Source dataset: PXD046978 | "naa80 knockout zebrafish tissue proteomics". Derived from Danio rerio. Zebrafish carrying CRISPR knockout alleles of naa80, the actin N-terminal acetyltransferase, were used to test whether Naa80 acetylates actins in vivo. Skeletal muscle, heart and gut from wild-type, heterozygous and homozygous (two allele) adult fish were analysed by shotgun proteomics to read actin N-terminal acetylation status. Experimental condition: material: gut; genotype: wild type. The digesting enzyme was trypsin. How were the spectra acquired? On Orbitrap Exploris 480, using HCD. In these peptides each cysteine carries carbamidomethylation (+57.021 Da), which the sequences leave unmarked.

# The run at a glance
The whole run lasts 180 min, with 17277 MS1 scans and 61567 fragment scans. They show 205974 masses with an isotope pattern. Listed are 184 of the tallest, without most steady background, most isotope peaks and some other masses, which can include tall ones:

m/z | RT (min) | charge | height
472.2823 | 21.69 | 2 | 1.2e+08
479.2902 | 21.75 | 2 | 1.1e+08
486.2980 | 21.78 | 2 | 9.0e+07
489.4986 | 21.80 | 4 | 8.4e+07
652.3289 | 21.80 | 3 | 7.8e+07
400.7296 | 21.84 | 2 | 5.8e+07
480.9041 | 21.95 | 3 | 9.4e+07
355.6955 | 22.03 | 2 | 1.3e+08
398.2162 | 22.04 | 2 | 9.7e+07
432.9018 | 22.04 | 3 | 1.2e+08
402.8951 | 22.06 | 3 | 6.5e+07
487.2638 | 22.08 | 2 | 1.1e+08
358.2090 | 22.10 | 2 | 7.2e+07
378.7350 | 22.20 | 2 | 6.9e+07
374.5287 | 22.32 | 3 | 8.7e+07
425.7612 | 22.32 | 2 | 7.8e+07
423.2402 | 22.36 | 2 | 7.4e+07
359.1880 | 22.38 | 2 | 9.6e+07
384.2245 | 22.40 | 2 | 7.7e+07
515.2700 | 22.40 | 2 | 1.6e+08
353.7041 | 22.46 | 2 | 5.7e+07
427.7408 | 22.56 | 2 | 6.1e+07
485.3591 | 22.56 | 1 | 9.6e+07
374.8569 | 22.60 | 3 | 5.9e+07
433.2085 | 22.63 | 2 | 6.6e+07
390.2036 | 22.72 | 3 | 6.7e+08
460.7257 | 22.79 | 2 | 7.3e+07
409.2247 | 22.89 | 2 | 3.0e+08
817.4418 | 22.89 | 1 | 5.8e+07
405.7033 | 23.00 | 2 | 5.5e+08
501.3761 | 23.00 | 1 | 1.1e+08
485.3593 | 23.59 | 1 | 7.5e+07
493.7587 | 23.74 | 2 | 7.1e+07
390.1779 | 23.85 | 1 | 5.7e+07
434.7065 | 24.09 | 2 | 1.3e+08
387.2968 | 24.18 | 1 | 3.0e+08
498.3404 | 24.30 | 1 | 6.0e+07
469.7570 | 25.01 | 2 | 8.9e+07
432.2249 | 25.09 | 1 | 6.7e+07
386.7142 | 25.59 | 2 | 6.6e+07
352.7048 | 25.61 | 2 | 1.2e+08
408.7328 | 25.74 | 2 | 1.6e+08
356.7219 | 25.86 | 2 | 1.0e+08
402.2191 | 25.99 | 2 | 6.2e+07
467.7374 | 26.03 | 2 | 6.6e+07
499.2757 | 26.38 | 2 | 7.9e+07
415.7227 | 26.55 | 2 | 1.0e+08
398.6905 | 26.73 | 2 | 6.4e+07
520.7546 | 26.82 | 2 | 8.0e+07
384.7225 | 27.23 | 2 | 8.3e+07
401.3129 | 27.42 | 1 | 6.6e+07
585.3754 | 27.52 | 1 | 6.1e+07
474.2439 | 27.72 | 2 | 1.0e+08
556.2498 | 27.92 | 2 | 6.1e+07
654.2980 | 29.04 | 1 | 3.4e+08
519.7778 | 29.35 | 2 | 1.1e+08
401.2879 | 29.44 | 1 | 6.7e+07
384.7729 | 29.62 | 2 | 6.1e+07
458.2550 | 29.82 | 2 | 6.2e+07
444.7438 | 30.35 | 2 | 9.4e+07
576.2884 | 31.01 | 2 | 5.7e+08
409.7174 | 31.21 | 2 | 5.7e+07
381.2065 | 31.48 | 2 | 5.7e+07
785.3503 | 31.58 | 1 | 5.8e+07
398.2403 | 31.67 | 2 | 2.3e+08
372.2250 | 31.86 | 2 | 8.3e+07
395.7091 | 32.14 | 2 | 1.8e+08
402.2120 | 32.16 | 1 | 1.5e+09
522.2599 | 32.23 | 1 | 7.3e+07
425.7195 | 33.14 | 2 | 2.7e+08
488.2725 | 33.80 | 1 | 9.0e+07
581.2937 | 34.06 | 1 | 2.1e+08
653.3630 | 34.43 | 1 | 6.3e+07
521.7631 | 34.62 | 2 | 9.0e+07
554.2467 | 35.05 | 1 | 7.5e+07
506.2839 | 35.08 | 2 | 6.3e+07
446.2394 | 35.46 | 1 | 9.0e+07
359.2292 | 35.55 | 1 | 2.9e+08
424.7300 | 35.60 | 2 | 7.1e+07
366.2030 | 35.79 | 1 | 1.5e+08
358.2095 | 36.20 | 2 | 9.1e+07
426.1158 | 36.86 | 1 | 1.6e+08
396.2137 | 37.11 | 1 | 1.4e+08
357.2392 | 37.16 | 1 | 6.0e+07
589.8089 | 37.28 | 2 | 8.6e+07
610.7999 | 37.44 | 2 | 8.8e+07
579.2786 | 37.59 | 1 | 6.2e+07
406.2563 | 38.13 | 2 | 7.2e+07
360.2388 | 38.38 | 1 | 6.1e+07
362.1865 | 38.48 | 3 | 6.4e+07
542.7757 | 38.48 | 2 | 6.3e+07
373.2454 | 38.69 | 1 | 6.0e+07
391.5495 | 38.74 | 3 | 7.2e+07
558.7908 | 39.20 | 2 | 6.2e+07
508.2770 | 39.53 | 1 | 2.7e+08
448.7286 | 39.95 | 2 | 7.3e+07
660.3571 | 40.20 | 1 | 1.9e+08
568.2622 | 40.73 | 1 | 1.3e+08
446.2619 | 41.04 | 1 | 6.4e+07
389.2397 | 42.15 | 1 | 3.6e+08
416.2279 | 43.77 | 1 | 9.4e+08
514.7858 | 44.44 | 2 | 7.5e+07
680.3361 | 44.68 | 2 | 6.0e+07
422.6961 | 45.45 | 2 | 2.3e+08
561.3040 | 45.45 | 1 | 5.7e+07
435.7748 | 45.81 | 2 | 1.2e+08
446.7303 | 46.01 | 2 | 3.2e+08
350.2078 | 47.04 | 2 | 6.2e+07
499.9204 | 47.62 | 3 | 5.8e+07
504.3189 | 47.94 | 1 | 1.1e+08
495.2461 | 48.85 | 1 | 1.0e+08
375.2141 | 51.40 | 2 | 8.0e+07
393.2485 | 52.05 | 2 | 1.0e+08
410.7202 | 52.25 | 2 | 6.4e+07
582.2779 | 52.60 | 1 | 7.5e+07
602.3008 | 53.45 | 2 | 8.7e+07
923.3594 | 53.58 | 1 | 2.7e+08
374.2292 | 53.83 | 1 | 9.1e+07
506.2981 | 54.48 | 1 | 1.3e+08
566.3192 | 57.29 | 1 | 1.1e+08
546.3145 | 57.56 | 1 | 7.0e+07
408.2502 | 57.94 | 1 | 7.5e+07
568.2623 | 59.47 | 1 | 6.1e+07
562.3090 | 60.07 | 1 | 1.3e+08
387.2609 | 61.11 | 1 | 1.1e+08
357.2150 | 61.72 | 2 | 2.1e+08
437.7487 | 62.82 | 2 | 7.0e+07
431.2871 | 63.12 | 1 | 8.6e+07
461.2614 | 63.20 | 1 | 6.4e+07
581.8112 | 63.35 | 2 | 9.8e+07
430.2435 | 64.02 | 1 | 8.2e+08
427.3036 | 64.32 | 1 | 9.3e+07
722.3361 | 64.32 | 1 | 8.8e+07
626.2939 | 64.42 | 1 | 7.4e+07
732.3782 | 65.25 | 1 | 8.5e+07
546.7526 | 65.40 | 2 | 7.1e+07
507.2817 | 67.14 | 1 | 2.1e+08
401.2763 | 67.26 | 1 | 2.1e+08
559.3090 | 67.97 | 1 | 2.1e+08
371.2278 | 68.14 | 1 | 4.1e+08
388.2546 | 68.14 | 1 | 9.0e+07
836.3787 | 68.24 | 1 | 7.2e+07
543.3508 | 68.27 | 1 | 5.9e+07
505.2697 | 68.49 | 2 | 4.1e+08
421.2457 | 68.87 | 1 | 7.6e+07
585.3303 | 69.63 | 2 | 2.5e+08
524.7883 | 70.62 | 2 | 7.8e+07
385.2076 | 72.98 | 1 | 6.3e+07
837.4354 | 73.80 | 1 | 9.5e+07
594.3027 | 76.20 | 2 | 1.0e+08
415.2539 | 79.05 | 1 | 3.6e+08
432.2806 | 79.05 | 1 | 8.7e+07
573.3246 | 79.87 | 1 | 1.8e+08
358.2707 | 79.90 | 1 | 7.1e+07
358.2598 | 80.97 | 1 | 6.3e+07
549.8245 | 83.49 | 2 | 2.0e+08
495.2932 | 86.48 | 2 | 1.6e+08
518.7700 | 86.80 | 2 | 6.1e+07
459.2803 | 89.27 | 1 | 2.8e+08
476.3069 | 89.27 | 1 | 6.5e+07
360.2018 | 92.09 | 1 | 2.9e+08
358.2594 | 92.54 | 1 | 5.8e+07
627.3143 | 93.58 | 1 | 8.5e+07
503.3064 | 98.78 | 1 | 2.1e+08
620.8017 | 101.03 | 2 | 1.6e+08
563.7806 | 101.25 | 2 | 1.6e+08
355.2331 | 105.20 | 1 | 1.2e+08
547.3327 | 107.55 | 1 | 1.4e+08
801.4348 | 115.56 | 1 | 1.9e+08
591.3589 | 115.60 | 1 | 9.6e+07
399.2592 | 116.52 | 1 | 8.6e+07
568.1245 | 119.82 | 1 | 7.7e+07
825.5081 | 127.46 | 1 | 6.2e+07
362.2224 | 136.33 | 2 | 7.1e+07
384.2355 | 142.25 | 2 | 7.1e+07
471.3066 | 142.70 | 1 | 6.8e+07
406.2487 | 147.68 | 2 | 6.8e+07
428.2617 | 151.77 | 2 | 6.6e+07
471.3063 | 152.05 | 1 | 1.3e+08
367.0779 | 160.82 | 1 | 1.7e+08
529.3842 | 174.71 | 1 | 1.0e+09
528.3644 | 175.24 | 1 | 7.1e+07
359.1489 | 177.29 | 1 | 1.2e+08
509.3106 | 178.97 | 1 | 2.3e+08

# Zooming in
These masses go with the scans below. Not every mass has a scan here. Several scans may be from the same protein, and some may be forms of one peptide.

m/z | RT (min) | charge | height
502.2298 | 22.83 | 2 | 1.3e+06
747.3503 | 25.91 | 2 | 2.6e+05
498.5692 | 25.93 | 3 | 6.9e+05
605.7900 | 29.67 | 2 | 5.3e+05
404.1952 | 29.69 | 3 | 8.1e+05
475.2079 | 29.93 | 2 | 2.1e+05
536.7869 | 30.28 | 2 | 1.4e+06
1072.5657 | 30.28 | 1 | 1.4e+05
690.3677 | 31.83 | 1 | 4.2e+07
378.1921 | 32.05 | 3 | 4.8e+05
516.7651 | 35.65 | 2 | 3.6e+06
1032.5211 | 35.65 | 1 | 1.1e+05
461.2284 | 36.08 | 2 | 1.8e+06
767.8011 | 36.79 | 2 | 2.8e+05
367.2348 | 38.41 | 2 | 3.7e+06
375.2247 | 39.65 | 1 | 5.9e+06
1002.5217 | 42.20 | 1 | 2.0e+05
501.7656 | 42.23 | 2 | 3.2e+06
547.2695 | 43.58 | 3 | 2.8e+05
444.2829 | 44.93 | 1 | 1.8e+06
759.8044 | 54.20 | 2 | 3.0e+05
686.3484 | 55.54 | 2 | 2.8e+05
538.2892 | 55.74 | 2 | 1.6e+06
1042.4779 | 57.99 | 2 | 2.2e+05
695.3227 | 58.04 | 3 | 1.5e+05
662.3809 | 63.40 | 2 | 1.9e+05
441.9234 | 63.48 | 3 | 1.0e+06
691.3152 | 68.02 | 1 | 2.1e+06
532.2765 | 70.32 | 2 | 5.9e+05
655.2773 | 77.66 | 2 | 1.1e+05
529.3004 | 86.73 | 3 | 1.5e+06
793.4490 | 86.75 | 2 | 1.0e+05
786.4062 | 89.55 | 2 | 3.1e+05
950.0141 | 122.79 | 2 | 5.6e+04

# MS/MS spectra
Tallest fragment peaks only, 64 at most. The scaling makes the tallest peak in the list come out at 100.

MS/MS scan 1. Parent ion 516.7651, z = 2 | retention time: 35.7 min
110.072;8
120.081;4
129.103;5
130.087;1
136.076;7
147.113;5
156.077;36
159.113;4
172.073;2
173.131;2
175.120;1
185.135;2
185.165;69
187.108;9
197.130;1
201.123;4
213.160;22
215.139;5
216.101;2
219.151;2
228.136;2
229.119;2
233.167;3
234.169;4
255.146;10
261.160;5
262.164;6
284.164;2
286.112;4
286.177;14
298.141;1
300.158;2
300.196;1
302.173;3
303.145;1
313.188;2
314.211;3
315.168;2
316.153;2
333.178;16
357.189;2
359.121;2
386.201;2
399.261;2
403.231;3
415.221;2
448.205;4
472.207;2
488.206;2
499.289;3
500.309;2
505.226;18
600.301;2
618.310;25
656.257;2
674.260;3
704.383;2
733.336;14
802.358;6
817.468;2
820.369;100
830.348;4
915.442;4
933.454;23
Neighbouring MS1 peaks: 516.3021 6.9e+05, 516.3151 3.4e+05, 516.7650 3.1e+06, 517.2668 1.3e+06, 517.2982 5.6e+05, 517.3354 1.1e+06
First choice: VLSDLGDGEK - confident, 99%
Source protein: Plastin-1 isoform X1 (pls1, A0AC58GG63)
Annotated peaks: 129.103 y1-H2O, 130.087 y1-NH3, 147.113 y1, 185.165 a2, 201.123 internal-LS, 213.160 b2, 229.119 internal-DL, 315.168 y3-H2O, 316.153 y3-NH3, 333.178 y3, 359.121 internal-GDGE, 415.221 b4, 448.205 y4, 505.226 y5, 600.301 y6-H2O, 618.310 y6, 733.336 y7, 802.358 y8-H2O, 820.369 y8, 915.442 y9-H2O, 933.454 y9

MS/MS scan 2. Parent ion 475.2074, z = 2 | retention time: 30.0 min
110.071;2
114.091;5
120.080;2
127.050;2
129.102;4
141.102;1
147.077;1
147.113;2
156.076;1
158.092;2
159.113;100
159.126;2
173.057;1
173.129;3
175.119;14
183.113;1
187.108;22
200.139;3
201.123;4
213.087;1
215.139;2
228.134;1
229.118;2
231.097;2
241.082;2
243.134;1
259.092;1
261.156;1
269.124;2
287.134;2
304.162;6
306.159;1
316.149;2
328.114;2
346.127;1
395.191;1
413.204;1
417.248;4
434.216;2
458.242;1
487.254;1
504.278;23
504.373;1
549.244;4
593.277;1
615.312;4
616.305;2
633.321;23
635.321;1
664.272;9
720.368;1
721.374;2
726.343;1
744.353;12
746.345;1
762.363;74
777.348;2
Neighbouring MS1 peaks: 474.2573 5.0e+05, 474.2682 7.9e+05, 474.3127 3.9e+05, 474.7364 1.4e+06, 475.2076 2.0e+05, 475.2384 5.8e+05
First choice: GDLDDQMR - fairly confident, 90%
Source protein: Plastin-1 isoform X1 (pls1, A0AC58GG63)
Annotated peaks: 158.092 y1-NH3, 173.057 b2, 175.119 y1, 306.159 y2, 434.216 y3, 549.244 y4, 664.272 y5, 777.348 y6

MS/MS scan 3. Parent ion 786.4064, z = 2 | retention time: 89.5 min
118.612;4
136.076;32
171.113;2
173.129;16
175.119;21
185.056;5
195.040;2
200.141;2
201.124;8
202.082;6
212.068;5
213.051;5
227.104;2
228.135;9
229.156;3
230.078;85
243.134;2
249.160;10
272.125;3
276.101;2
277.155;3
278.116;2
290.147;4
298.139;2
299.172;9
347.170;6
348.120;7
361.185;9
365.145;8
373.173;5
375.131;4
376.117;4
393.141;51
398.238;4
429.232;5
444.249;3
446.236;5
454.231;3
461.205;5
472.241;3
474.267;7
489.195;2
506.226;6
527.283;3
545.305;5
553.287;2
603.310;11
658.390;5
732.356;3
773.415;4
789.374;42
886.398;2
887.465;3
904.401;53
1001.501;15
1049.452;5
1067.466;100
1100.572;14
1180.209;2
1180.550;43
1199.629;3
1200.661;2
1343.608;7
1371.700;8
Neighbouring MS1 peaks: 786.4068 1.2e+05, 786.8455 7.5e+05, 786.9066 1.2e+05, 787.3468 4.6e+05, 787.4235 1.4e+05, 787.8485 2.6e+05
First choice: SIGDVVNNDIVVGDR - confident, 99%
Source protein: Phosphorylase, glycogen, muscle b isoform X1 (pygmb, A0AC58FYK6)
Annotated peaks: 173.129 a2, 175.119 y1, 201.124 b2, 290.147 y2, 347.170 y3, 373.173 b4, 444.249 a5, 446.236 y4, 454.231 b5-H2O, 472.241 b5, 545.305 y5, 658.390 y6, 773.415 y7, 887.465 y8, 1001.501 y9, 1100.572 y10, 1199.629 y11, 1371.700 y13

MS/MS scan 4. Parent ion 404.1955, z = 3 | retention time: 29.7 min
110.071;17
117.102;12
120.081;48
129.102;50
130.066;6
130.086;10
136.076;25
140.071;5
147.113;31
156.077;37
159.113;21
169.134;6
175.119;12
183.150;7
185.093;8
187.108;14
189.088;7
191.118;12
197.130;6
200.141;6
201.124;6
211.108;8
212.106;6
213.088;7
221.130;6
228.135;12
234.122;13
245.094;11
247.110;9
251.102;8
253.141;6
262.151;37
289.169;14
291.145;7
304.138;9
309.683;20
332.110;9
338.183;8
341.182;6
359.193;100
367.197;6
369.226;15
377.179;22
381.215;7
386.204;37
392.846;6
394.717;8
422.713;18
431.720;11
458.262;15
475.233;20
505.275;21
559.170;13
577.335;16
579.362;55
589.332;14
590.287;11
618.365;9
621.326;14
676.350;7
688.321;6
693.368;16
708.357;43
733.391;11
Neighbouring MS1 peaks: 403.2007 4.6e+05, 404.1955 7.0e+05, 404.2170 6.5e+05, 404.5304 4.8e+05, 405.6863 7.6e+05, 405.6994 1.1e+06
First choice: NFSEDIKDSR - confident, 99%
Source protein: Plastin-1 isoform X1 (pls1, A0AC58GG63)
Annotated peaks: 120.081 imm(F), 175.119 y1, 234.122 a2, 245.094 b2-NH3, 253.141 y4++, 262.151 y2, 309.683 y5++, 332.110 internal-SED, 367.197 y6++, 377.179 y3, 422.713 y7-H2O++, 431.720 y7++, 475.233 y8++, 505.275 y4, 618.365 y5, 733.391 y6

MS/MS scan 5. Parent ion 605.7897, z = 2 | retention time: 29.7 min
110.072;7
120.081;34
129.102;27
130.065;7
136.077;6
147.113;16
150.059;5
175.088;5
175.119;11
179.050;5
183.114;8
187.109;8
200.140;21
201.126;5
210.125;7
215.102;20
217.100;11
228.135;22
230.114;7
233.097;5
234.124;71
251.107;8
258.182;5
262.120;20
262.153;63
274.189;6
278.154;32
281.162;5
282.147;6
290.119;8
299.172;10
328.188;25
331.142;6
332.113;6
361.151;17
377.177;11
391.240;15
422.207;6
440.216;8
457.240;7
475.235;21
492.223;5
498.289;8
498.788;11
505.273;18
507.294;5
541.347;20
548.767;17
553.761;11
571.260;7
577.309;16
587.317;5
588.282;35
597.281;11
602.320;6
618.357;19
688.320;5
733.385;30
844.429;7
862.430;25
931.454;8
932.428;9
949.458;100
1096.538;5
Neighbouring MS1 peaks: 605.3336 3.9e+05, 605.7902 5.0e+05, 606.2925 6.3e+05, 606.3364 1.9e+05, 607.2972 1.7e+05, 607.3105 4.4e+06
The same neutral mass as scan 4, in a different charge state and at about the same time. Recurring here: that scan's y1, y2, y3, y4, y5, y6 and y8++.
First choice: NFSEDIKDSR - confident, 99%
Source protein: Plastin-1 isoform X1 (pls1, A0AC58GG63)
Annotated peaks: 120.081 imm(F), 175.119 y1, 234.124 a2, 262.120 b2, 262.153 y2, 331.142 b3-H2O, 377.177 y3, 475.235 y8++, 505.273 y4, 548.767 y9++, 597.281 p-NH3++, 618.357 y5, 733.385 y6, 844.429 y7-H2O, 862.430 y7, 931.454 y8-H2O, 932.428 y8-NH3, 949.458 y8, 1096.538 y9

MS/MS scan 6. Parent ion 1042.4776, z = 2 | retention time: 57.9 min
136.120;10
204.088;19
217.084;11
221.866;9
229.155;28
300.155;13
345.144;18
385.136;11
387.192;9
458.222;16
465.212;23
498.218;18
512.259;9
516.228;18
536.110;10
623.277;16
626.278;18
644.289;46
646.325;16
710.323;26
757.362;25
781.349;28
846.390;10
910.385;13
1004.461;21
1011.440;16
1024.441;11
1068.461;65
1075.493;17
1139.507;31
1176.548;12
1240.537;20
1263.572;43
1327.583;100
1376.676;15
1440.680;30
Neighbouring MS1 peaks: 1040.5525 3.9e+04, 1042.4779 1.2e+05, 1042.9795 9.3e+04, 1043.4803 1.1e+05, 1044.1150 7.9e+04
First choice: ADLSEQISTAGTEASGTGNM[Oxidation]K - confident, 99%
Source protein: Phosphorylase, glycogen, muscle b isoform X1 (pygmb, A0AC58FYK6)
Annotated peaks: 300.155 b3, 387.192 b4, 458.222 internal-LSEQ, 465.212 y4, 498.218 b5-H2O, 516.228 b5, 623.277 y6, 626.278 b6-H2O, 644.289 b6, 710.323 y7, 757.362 b7, 781.349 y8, 846.390 y9-CH4SO, 910.385 y9, 1004.461 y11-CH4SO, 1011.440 y10, 1068.461 y11, 1075.493 y12-CH4SO, 1139.507 y12, 1176.548 y13-CH4SO, 1240.537 y13, 1263.572 y14-CH4SO, 1327.583 y14, 1440.680 y15

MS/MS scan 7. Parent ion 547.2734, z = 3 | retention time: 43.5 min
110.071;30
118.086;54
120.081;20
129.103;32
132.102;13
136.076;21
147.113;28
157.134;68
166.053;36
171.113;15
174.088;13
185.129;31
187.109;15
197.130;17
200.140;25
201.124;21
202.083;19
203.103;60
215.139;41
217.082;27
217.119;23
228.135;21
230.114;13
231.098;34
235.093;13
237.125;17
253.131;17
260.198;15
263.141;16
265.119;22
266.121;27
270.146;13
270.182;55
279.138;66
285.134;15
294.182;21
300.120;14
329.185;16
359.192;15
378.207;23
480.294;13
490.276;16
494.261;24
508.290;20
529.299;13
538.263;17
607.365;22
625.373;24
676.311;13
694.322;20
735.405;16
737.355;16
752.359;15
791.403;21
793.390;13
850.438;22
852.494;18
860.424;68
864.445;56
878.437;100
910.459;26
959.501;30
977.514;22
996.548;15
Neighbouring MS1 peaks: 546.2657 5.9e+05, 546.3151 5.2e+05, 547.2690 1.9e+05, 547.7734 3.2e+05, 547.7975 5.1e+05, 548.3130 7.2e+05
First choice: NSEAQNGSGGILDHIK - fairly confident, 90%
Source protein: Uncharacterized protein LOC100149772 (si:dkey-58f10.13, A0A8M1QVE1)
Annotated peaks: 110.071 imm(H), 129.103 y1-H2O, 147.113 y1, 174.088 a2, 202.083 b2, 260.198 y2, 625.373 y5, 852.494 y8, 996.548 y10

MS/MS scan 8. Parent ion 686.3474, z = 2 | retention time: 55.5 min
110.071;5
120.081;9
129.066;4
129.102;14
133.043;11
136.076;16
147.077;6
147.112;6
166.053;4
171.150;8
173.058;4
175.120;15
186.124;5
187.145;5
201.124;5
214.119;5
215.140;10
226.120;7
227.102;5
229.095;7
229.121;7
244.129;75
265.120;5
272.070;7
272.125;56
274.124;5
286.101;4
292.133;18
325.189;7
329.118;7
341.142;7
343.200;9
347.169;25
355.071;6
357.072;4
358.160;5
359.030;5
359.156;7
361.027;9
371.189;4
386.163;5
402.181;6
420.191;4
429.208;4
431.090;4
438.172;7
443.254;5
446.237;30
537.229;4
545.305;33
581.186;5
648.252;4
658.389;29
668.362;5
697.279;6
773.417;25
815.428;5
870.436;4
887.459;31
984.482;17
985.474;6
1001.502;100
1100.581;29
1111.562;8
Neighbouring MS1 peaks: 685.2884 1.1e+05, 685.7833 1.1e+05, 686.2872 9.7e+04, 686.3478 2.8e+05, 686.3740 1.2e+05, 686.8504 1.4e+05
Against scan 3, the neutral mass is about 200.12 Da lighter. The peaks in common include scan 3's y3, y4, y5, y6, y7, y8, y9 and y10. Shifted by that mass: that scan's b4 to 173.058 (b2 here), b5 to 272.125 (b3 here).
First choice: GDVVNNDIVVGDR - confident, 99%
Source protein: Phosphorylase, glycogen, muscle b isoform X1 (pygmb, A0AC58FYK6)
Annotated peaks: 173.058 b2, 175.120 y1, 186.124 internal-VN-CO, 201.124 internal-DI-CO, 214.119 internal-VN, 229.095 internal-NN, 229.121 internal-DI, 244.129 a3, 272.125 b3, 343.200 a4, 347.169 y3, 371.189 b4, 429.208 y4-NH3, 446.237 y4, 545.305 y5, 658.389 y6, 697.279 b7-NH3, 773.417 y7, 870.436 y8-NH3, 887.459 y8, 984.482 y9-NH3, 1001.502 y9, 1100.581 y10

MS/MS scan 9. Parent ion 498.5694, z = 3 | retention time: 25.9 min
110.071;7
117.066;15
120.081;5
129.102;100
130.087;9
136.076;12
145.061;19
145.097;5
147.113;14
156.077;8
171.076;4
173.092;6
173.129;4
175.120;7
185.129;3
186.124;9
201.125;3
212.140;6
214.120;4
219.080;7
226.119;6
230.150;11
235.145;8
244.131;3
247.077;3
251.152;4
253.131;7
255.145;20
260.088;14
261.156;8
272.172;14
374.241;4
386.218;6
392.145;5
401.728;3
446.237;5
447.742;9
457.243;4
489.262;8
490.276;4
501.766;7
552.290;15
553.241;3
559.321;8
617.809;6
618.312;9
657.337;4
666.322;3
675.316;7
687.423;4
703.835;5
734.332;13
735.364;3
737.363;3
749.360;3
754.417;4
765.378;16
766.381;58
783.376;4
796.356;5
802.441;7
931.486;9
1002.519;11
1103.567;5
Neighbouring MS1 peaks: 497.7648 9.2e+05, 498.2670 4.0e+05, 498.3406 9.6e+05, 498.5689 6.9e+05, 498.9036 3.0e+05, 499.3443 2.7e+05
First choice: SGDMTAEDKLNNAK - confident, 98%
Source protein: Plastin-1 isoform X1 (pls1, A0AC58GG63)
Annotated peaks: 117.066 a2, 129.102 y1-H2O, 130.087 y1-NH3, 145.061 b2, 147.113 y1, 201.125 y2-NH3, 260.088 b3, 401.728 y7++, 446.237 y4, 457.243 y8-H2O++, 501.766 y9++, 552.290 y10++, 559.321 y5, 617.809 y11++, 618.312 y11++ M+1, 666.322 y12-H2O++, 675.316 y12++, 703.835 y13++, 802.441 y7, 931.486 y8, 1002.519 y9, 1103.567 y10

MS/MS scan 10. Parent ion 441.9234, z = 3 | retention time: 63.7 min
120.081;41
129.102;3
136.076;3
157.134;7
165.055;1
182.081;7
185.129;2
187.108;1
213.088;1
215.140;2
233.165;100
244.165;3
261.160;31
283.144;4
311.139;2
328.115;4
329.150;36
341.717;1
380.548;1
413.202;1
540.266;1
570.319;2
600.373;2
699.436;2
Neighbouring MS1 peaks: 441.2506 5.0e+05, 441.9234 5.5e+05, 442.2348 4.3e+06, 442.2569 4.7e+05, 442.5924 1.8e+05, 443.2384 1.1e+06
First choice: ALPDDLVEVKPK - leaning, 80%
Source protein: Plastin-1 isoform X1 (pls1, A0AC58GG63), if the peptide is right
Annotated peaks: 129.102 y1-H2O, 157.134 a2, 185.129 b2, 244.165 y2, 380.548 y10+++, 570.319 y10++, 600.373 y5, 699.436 y6

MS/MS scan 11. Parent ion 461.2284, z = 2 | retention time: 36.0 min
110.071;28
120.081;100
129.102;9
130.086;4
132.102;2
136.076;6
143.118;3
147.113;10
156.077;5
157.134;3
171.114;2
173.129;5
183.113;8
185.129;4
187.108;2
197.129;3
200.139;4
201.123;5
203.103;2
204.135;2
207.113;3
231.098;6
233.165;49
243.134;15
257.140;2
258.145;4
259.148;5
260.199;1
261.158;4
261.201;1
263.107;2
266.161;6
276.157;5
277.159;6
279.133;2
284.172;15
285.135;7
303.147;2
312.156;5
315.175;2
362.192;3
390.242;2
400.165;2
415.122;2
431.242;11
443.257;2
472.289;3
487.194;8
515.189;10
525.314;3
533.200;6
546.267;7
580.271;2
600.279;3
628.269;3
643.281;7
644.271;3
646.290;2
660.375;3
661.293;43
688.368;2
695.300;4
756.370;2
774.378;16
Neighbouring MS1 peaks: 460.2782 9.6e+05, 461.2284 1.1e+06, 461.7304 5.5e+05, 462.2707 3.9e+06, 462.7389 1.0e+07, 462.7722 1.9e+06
First choice: FIDDFHK - confident, 99%
Source protein: Uncharacterized protein LOC100149772 (si:dkey-58f10.13, A0A8M1QVE1)
Annotated peaks: 110.071 imm(H), 120.081 imm(F), 129.102 y1-H2O, 130.086 y1-NH3, 147.113 y1, 233.165 a2, 257.140 internal-FH-CO, 261.158 b2, 266.161 y2-H2O, 284.172 y2, 285.135 internal-FH, 431.242 y3, 515.189 internal-DDFH, 546.267 y4, 643.281 y5-H2O, 644.271 y5-NH3, 661.293 y5, 756.370 y6-H2O, 774.378 y6

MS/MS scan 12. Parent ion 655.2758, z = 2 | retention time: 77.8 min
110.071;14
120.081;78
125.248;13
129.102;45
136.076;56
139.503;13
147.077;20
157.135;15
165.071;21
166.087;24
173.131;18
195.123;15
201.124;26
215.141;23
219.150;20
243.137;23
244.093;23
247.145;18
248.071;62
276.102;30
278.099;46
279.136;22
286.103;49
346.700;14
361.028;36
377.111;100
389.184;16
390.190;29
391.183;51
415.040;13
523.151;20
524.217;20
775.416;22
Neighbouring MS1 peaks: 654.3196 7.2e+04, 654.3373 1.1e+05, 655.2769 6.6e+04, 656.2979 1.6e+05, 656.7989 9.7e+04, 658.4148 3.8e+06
First choice: unassigned

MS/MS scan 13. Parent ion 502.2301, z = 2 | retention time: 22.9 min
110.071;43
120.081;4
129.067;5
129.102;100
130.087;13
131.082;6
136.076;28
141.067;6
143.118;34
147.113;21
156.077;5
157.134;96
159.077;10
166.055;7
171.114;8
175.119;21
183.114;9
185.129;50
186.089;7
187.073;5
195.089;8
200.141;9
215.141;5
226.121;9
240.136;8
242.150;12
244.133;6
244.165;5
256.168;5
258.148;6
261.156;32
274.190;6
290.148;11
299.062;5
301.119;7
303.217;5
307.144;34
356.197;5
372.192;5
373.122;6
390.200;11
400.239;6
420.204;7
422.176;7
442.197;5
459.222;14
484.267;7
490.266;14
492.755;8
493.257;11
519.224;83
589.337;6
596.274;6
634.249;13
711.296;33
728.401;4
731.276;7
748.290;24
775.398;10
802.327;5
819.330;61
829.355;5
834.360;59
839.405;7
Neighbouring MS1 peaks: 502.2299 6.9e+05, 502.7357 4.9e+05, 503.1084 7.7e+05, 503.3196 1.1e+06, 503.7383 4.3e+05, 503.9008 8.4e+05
First choice: ALANDPDCK - confident, 99%
Source protein: Plastin-1 isoform X1 (pls1, A0AC58GG63)
Annotated peaks: 129.102 y1-H2O, 130.087 y1-NH3, 147.113 y1, 157.134 a2, 185.129 b2, 256.168 b3, 307.144 y2, 422.176 y3, 519.224 y4, 634.249 y5, 731.276 y6-NH3, 748.290 y6, 819.330 y7

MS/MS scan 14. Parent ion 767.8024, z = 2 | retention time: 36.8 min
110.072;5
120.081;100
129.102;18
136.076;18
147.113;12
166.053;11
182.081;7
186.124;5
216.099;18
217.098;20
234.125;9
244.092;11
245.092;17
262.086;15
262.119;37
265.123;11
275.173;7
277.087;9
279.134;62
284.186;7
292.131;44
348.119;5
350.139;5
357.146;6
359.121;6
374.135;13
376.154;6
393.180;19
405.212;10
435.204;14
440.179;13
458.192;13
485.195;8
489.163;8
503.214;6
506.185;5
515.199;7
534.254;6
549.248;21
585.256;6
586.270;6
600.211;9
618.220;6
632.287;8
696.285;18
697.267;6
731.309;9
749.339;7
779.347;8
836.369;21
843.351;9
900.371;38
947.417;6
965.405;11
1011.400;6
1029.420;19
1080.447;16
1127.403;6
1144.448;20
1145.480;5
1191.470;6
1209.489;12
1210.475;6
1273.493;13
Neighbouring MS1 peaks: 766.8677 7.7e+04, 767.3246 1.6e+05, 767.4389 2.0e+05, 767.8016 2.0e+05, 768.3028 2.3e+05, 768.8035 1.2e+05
First choice: FNEDEGFM[Oxidation]NCQK - confident, 99%
Source protein: Uncharacterized protein LOC100149772 (si:dkey-58f10.13, A0A8M1QVE1)
Annotated peaks: 120.081 imm(F), 129.102 y1-H2O, 147.113 y1, 216.099 internal-NE-CO, 234.125 a2, 244.092 internal-NE, 245.092 b2-NH3, 262.086 internal-M[Oxidation]N, 262.119 b2, 275.173 y2, 359.121 internal-NED, 374.135 b3-NH3, 435.204 y3, 489.163 b4-NH3, 506.185 b4, 549.248 y4, 632.287 y5-CH4SO, 696.285 y5, 843.351 y6, 900.371 y7, 1011.400 y8-H2O, 1029.420 y8, 1080.447 y9-CH4SO, 1127.403 y9-NH3, 1144.448 y9, 1209.489 y10-CH4SO, 1273.493 y10

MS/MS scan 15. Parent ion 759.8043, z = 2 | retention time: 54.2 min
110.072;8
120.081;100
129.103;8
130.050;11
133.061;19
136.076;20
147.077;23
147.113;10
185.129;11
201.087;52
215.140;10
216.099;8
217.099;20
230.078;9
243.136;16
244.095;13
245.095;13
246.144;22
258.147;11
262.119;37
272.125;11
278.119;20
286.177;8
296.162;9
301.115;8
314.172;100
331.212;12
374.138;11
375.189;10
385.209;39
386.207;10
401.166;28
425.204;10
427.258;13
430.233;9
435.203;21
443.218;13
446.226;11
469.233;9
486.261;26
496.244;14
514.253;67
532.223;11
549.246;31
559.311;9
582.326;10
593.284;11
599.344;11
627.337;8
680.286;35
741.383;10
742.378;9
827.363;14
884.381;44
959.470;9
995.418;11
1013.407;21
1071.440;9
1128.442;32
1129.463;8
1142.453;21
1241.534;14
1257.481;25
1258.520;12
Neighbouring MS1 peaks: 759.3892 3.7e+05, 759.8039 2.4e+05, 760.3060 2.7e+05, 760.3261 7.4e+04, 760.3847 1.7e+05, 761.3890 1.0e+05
Against scan 14, the neutral mass is about 16.00 Da lighter. Recurring here: scan 14's b2, y1, y3 and y4. Moved by the same mass: that scan's y5 to 680.286, y6 to 827.363, y7 to 884.381, y8 to 1013.407, y9 to 1128.442.
First choice: FNEDEGFMNCQK - confident, 99%
Source protein: Uncharacterized protein LOC100149772 (si:dkey-58f10.13, A0A8M1QVE1)
Annotated peaks: 120.081 imm(F), 129.103 y1-H2O, 147.113 y1, 245.095 b2-NH3, 258.147 y2-NH3, 262.119 b2, 374.138 b3-NH3, 435.203 y3, 532.223 y4-NH3, 549.246 y4, 680.286 y5, 827.363 y6, 884.381 y7, 995.418 y8-H2O, 1013.407 y8, 1128.442 y9, 1257.481 y10

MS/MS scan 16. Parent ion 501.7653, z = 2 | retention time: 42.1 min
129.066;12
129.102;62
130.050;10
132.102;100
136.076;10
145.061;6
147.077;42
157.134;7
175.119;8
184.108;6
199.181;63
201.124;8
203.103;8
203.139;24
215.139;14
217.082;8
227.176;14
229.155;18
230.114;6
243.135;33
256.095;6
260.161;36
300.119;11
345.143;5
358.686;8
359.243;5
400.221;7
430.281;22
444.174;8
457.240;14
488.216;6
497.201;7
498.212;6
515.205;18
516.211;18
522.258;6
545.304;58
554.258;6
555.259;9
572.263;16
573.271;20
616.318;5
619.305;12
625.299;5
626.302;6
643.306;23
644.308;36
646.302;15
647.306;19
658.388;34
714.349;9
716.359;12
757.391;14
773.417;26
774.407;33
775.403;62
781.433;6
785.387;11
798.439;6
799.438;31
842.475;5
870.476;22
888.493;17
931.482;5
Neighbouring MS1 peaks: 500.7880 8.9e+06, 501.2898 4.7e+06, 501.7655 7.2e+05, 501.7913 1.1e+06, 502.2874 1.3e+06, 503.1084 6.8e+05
First choice: AGTDIDAAIR - confident, 99%
Source protein: Uncharacterized protein LOC100149772 (si:dkey-58f10.13, A0A8M1QVE1)
Annotated peaks: 129.066 b2, 175.119 y1, 230.114 b3, 345.143 b4, 359.243 y3, 430.281 y4, 457.240 y9-H2O++, 545.304 y5, 658.388 y6, 773.417 y7, 931.482 y9

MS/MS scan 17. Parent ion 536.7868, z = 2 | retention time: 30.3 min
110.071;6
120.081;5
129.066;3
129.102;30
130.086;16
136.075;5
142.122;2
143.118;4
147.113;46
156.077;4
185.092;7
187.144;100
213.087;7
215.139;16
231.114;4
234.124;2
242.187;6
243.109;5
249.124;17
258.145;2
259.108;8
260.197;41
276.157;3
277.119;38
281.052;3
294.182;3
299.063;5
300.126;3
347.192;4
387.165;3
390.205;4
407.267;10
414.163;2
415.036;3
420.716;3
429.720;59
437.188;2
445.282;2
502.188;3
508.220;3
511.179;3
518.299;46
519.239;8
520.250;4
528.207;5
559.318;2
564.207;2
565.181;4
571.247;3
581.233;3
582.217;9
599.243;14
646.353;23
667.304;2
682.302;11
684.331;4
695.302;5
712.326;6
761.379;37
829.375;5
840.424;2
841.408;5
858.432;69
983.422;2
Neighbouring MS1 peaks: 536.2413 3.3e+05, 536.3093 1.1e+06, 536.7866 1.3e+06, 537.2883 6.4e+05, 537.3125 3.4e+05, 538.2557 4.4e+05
First choice: TIPDSNNAIK - confident, 99%
Source protein: a variant or close relative of Uncharacterized protein LOC100149772 (si:dkey-58f10.13, A0A8M1QVE1)
Annotated peaks: 129.102 y1-H2O, 130.086 y1-NH3, 147.113 y1, 185.092 internal-PD-CO, 187.144 a2, 213.087 internal-PD, 215.139 b2, 242.187 y2-H2O, 260.197 y2, 294.182 b3-H2O, 387.165 internal-SNNA, 414.163 internal-PDSN, 420.716 y8-H2O++, 429.720 y8++, 445.282 y4, 528.207 internal-PDSNN, 559.318 y5, 599.243 internal-PDSNNA, 646.353 y6, 761.379 y7, 840.424 y8-H2O, 841.408 y8-NH3, 858.432 y8

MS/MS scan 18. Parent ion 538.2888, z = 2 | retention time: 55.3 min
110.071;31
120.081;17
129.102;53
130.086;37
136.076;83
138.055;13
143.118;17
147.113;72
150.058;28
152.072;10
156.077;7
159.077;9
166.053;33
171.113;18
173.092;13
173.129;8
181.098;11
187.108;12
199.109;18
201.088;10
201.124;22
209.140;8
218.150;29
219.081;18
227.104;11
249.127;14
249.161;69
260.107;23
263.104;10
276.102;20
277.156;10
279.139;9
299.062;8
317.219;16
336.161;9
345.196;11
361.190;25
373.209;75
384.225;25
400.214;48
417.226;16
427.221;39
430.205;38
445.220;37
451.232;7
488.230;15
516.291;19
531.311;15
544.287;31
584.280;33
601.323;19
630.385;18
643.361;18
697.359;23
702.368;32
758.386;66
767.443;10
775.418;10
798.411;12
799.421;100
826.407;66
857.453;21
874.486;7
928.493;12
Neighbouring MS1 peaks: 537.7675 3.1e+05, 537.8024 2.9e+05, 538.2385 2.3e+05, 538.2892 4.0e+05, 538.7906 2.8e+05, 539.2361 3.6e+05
First choice: LYPTIDPEK - confident, 99%
Source protein: a variant or close relative of Uncharacterized protein LOC100149772 (si:dkey-58f10.13, A0A8M1QVE1)
Annotated peaks: 129.102 y1-H2O, 130.086 y1-NH3, 136.076 imm(Y), 147.113 y1, 249.161 a2, 277.156 b2, 373.209 y3, 400.214 y7++, 427.221 internal-PTID, 601.323 y5, 702.368 y6, 799.421 y7

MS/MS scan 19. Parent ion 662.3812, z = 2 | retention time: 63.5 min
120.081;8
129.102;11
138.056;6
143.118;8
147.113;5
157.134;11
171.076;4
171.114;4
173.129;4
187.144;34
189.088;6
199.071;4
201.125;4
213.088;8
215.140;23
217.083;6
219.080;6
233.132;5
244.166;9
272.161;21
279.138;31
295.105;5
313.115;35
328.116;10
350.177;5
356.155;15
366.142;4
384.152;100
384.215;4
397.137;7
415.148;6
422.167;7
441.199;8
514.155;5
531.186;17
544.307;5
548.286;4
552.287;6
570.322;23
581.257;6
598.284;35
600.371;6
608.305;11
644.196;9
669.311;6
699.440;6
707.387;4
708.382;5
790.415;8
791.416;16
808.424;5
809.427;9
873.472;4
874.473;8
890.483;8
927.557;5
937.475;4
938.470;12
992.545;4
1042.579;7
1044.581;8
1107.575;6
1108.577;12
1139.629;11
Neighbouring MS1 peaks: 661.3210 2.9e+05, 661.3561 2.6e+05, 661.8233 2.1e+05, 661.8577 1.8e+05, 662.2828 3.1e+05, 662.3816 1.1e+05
First choice: ALPDDLVEVKPK - fairly confident, 90%
Source protein: Plastin-1 isoform X1 (pls1, A0AC58GG63)
Annotated peaks: 129.102 y1-H2O, 147.113 y1, 157.134 a2, 244.166 y2, 570.322 y10++, 600.371 y5, 699.440 y6, 927.557 y8, 1042.579 y9, 1139.629 y10

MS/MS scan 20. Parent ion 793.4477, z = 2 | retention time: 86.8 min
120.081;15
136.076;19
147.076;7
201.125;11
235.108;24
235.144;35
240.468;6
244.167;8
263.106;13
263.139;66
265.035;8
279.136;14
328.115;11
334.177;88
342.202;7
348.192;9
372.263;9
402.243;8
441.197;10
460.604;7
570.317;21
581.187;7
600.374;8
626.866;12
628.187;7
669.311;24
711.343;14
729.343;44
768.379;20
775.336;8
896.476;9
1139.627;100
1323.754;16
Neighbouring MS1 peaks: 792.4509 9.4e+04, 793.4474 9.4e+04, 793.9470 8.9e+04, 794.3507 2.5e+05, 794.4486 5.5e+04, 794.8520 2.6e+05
Against scan 19, the neutral mass is about 262.13 Da heavier. The peaks in common include that scan's y2, y5, y10 and y10++.
First choice: VYALPDDLVEVKPK - fairly confident, 90%
Source protein: Plastin-1 isoform X1 (pls1, A0AC58GG63)
Annotated peaks: 136.076 imm(Y), 235.108 internal-YA, 235.144 a2, 244.167 y2, 263.139 b2, 328.115 internal-PDD, 334.177 b3, 342.202 internal-LVE, 348.192 internal-YAL, 372.263 y3, 441.197 internal-LPDD, 570.317 y10++, 600.374 y5, 626.866 y11++, 669.311 internal-PDDLVE, 1139.627 y10, 1323.754 y12

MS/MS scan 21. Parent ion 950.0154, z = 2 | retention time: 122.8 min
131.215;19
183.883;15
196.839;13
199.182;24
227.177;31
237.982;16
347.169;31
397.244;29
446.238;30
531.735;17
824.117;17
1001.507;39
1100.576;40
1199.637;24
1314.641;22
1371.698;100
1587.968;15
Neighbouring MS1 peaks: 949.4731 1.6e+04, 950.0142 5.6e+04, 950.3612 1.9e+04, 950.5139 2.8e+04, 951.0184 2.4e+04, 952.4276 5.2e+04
Relative to scan 3, this peptide measures about 327.22 Da heavier. Shared peaks include that scan's y3, y4, y9, y10, y11 and y13.
First choice: LITSIGDVVNNDIVVGDR - fairly confident, 90%
Source protein: Phosphorylase, glycogen, muscle b isoform X1 (pygmb, A0AC58FYK6)
Annotated peaks: 199.182 a2, 227.177 b2, 347.169 y3, 397.244 b4-H2O, 446.238 y4, 1001.507 y9, 1100.576 y10, 1199.637 y11, 1371.698 y13

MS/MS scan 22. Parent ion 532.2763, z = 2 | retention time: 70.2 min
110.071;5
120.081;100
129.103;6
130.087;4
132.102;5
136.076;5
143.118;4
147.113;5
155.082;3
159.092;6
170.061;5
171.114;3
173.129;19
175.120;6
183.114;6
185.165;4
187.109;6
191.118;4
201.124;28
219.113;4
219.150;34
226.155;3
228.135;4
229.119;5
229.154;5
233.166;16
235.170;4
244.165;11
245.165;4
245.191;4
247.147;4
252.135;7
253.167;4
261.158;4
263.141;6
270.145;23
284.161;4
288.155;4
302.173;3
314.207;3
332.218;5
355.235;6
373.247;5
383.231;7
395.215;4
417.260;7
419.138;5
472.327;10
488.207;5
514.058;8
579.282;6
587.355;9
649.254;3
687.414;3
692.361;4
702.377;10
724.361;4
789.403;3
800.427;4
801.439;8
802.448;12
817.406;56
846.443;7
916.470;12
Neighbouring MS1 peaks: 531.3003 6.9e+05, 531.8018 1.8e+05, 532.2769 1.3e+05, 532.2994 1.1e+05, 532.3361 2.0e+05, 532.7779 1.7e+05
First choice: FVDDDALIR - confident, 99%
Source protein: Phosphorylase, glycogen, muscle b isoform X1 (pygmb, A0AC58FYK6)
Annotated peaks: 120.081 imm(F), 175.120 y1, 219.150 a2, 247.147 b2, 472.327 y4, 587.355 y5, 702.377 y6, 817.406 y7, 916.470 y8

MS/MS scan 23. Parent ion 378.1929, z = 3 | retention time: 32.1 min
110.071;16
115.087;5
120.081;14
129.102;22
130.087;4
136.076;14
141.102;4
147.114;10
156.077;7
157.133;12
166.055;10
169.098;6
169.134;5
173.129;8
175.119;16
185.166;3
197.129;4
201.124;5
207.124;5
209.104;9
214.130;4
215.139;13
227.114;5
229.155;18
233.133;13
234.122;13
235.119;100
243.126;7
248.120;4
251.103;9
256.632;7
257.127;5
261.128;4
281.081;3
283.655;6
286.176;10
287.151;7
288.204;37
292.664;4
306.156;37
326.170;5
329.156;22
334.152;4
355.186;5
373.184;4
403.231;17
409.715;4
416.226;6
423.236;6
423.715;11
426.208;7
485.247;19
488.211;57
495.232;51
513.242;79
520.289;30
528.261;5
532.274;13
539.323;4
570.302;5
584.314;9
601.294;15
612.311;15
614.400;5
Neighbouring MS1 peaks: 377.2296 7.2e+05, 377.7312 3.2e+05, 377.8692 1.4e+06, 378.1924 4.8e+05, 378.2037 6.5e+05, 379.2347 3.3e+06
First choice: SREDLEDLR - confident, 99%
Source protein: Plastin-1 isoform X1 (pls1, A0AC58GG63)
Annotated peaks: 175.119 y1, 227.114 b2-NH3, 288.204 y2, 373.184 b3, 403.231 y3, 488.211 b4, 532.274 y4, 601.294 b5

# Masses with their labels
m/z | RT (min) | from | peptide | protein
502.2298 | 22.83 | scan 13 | ALANDPDCK | pls1
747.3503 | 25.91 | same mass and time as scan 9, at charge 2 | SGDMTAEDKLNNAK | pls1
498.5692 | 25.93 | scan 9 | SGDMTAEDKLNNAK | pls1
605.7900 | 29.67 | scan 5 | NFSEDIKDSR | pls1
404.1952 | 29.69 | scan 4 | NFSEDIKDSR | pls1
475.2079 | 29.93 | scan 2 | GDLDDQMR | pls1
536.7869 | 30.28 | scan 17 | TIPDSNNAIK | a variant or close relative of si:dkey-58f10.13
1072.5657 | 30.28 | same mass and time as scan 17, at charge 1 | TIPDSNNAIK | a variant or close relative of si:dkey-58f10.13
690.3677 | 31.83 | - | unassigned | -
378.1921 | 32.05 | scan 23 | SREDLEDLR | pls1
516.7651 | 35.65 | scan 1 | VLSDLGDGEK | pls1
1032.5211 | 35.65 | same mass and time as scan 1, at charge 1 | VLSDLGDGEK | pls1
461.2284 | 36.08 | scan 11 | FIDDFHK | si:dkey-58f10.13
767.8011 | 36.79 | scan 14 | FNEDEGFM[Oxidation]NCQK | si:dkey-58f10.13
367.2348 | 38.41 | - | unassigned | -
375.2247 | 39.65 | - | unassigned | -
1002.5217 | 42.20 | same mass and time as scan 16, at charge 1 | AGTDIDAAIR | si:dkey-58f10.13
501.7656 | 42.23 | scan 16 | AGTDIDAAIR | si:dkey-58f10.13
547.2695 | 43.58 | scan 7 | NSEAQNGSGGILDHIK | si:dkey-58f10.13
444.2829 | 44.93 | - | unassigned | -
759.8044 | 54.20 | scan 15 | FNEDEGFMNCQK | si:dkey-58f10.13
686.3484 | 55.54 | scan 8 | GDVVNNDIVVGDR | pygmb
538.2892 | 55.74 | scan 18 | LYPTIDPEK | a variant or close relative of si:dkey-58f10.13
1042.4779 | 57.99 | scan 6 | ADLSEQISTAGTEASGTGNM[Oxidation]K | pygmb
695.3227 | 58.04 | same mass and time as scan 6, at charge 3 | ADLSEQISTAGTEASGTGNM[Oxidation]K | pygmb
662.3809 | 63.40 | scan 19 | ALPDDLVEVKPK | pls1
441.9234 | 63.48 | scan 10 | ALPDDLVEVKPK (uncertain) | pls1, if the peptide is right
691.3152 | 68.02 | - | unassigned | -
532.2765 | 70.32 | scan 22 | FVDDDALIR | pygmb
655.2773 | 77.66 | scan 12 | unassigned | -
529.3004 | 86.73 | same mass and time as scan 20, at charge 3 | VYALPDDLVEVKPK | pls1
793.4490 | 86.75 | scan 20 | VYALPDDLVEVKPK | pls1
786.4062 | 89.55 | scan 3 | SIGDVVNNDIVVGDR | pygmb
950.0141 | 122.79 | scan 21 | LITSIGDVVNNDIVVGDR | pygmb

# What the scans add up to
- Scans 1, 2, 4, 5, 9, 13, 19, 20 and 23: 8 peptides of Plastin-1 isoform X1 (pls1, A0AC58GG63). These scans cover residues 46-54, 171-179, 325-334, 347-354, 542-551, 607-620 and 633-646 of its 665 residues. Scan 10 may belong here too.
- Scans 3, 6, 8, 21 and 22: 5 peptides of Phosphorylase, glycogen, muscle b isoform X1 (pygmb, A0AC58FYK6). These scans cover residues 525-533, 623-640 and 661-681 of its 842 residues.
- Scans 7, 11, 14, 15, 16, 17 and 18: 6 peptides of Uncharacterized protein LOC100149772 (si:dkey-58f10.13, A0A8M1QVE1) or of its close relatives.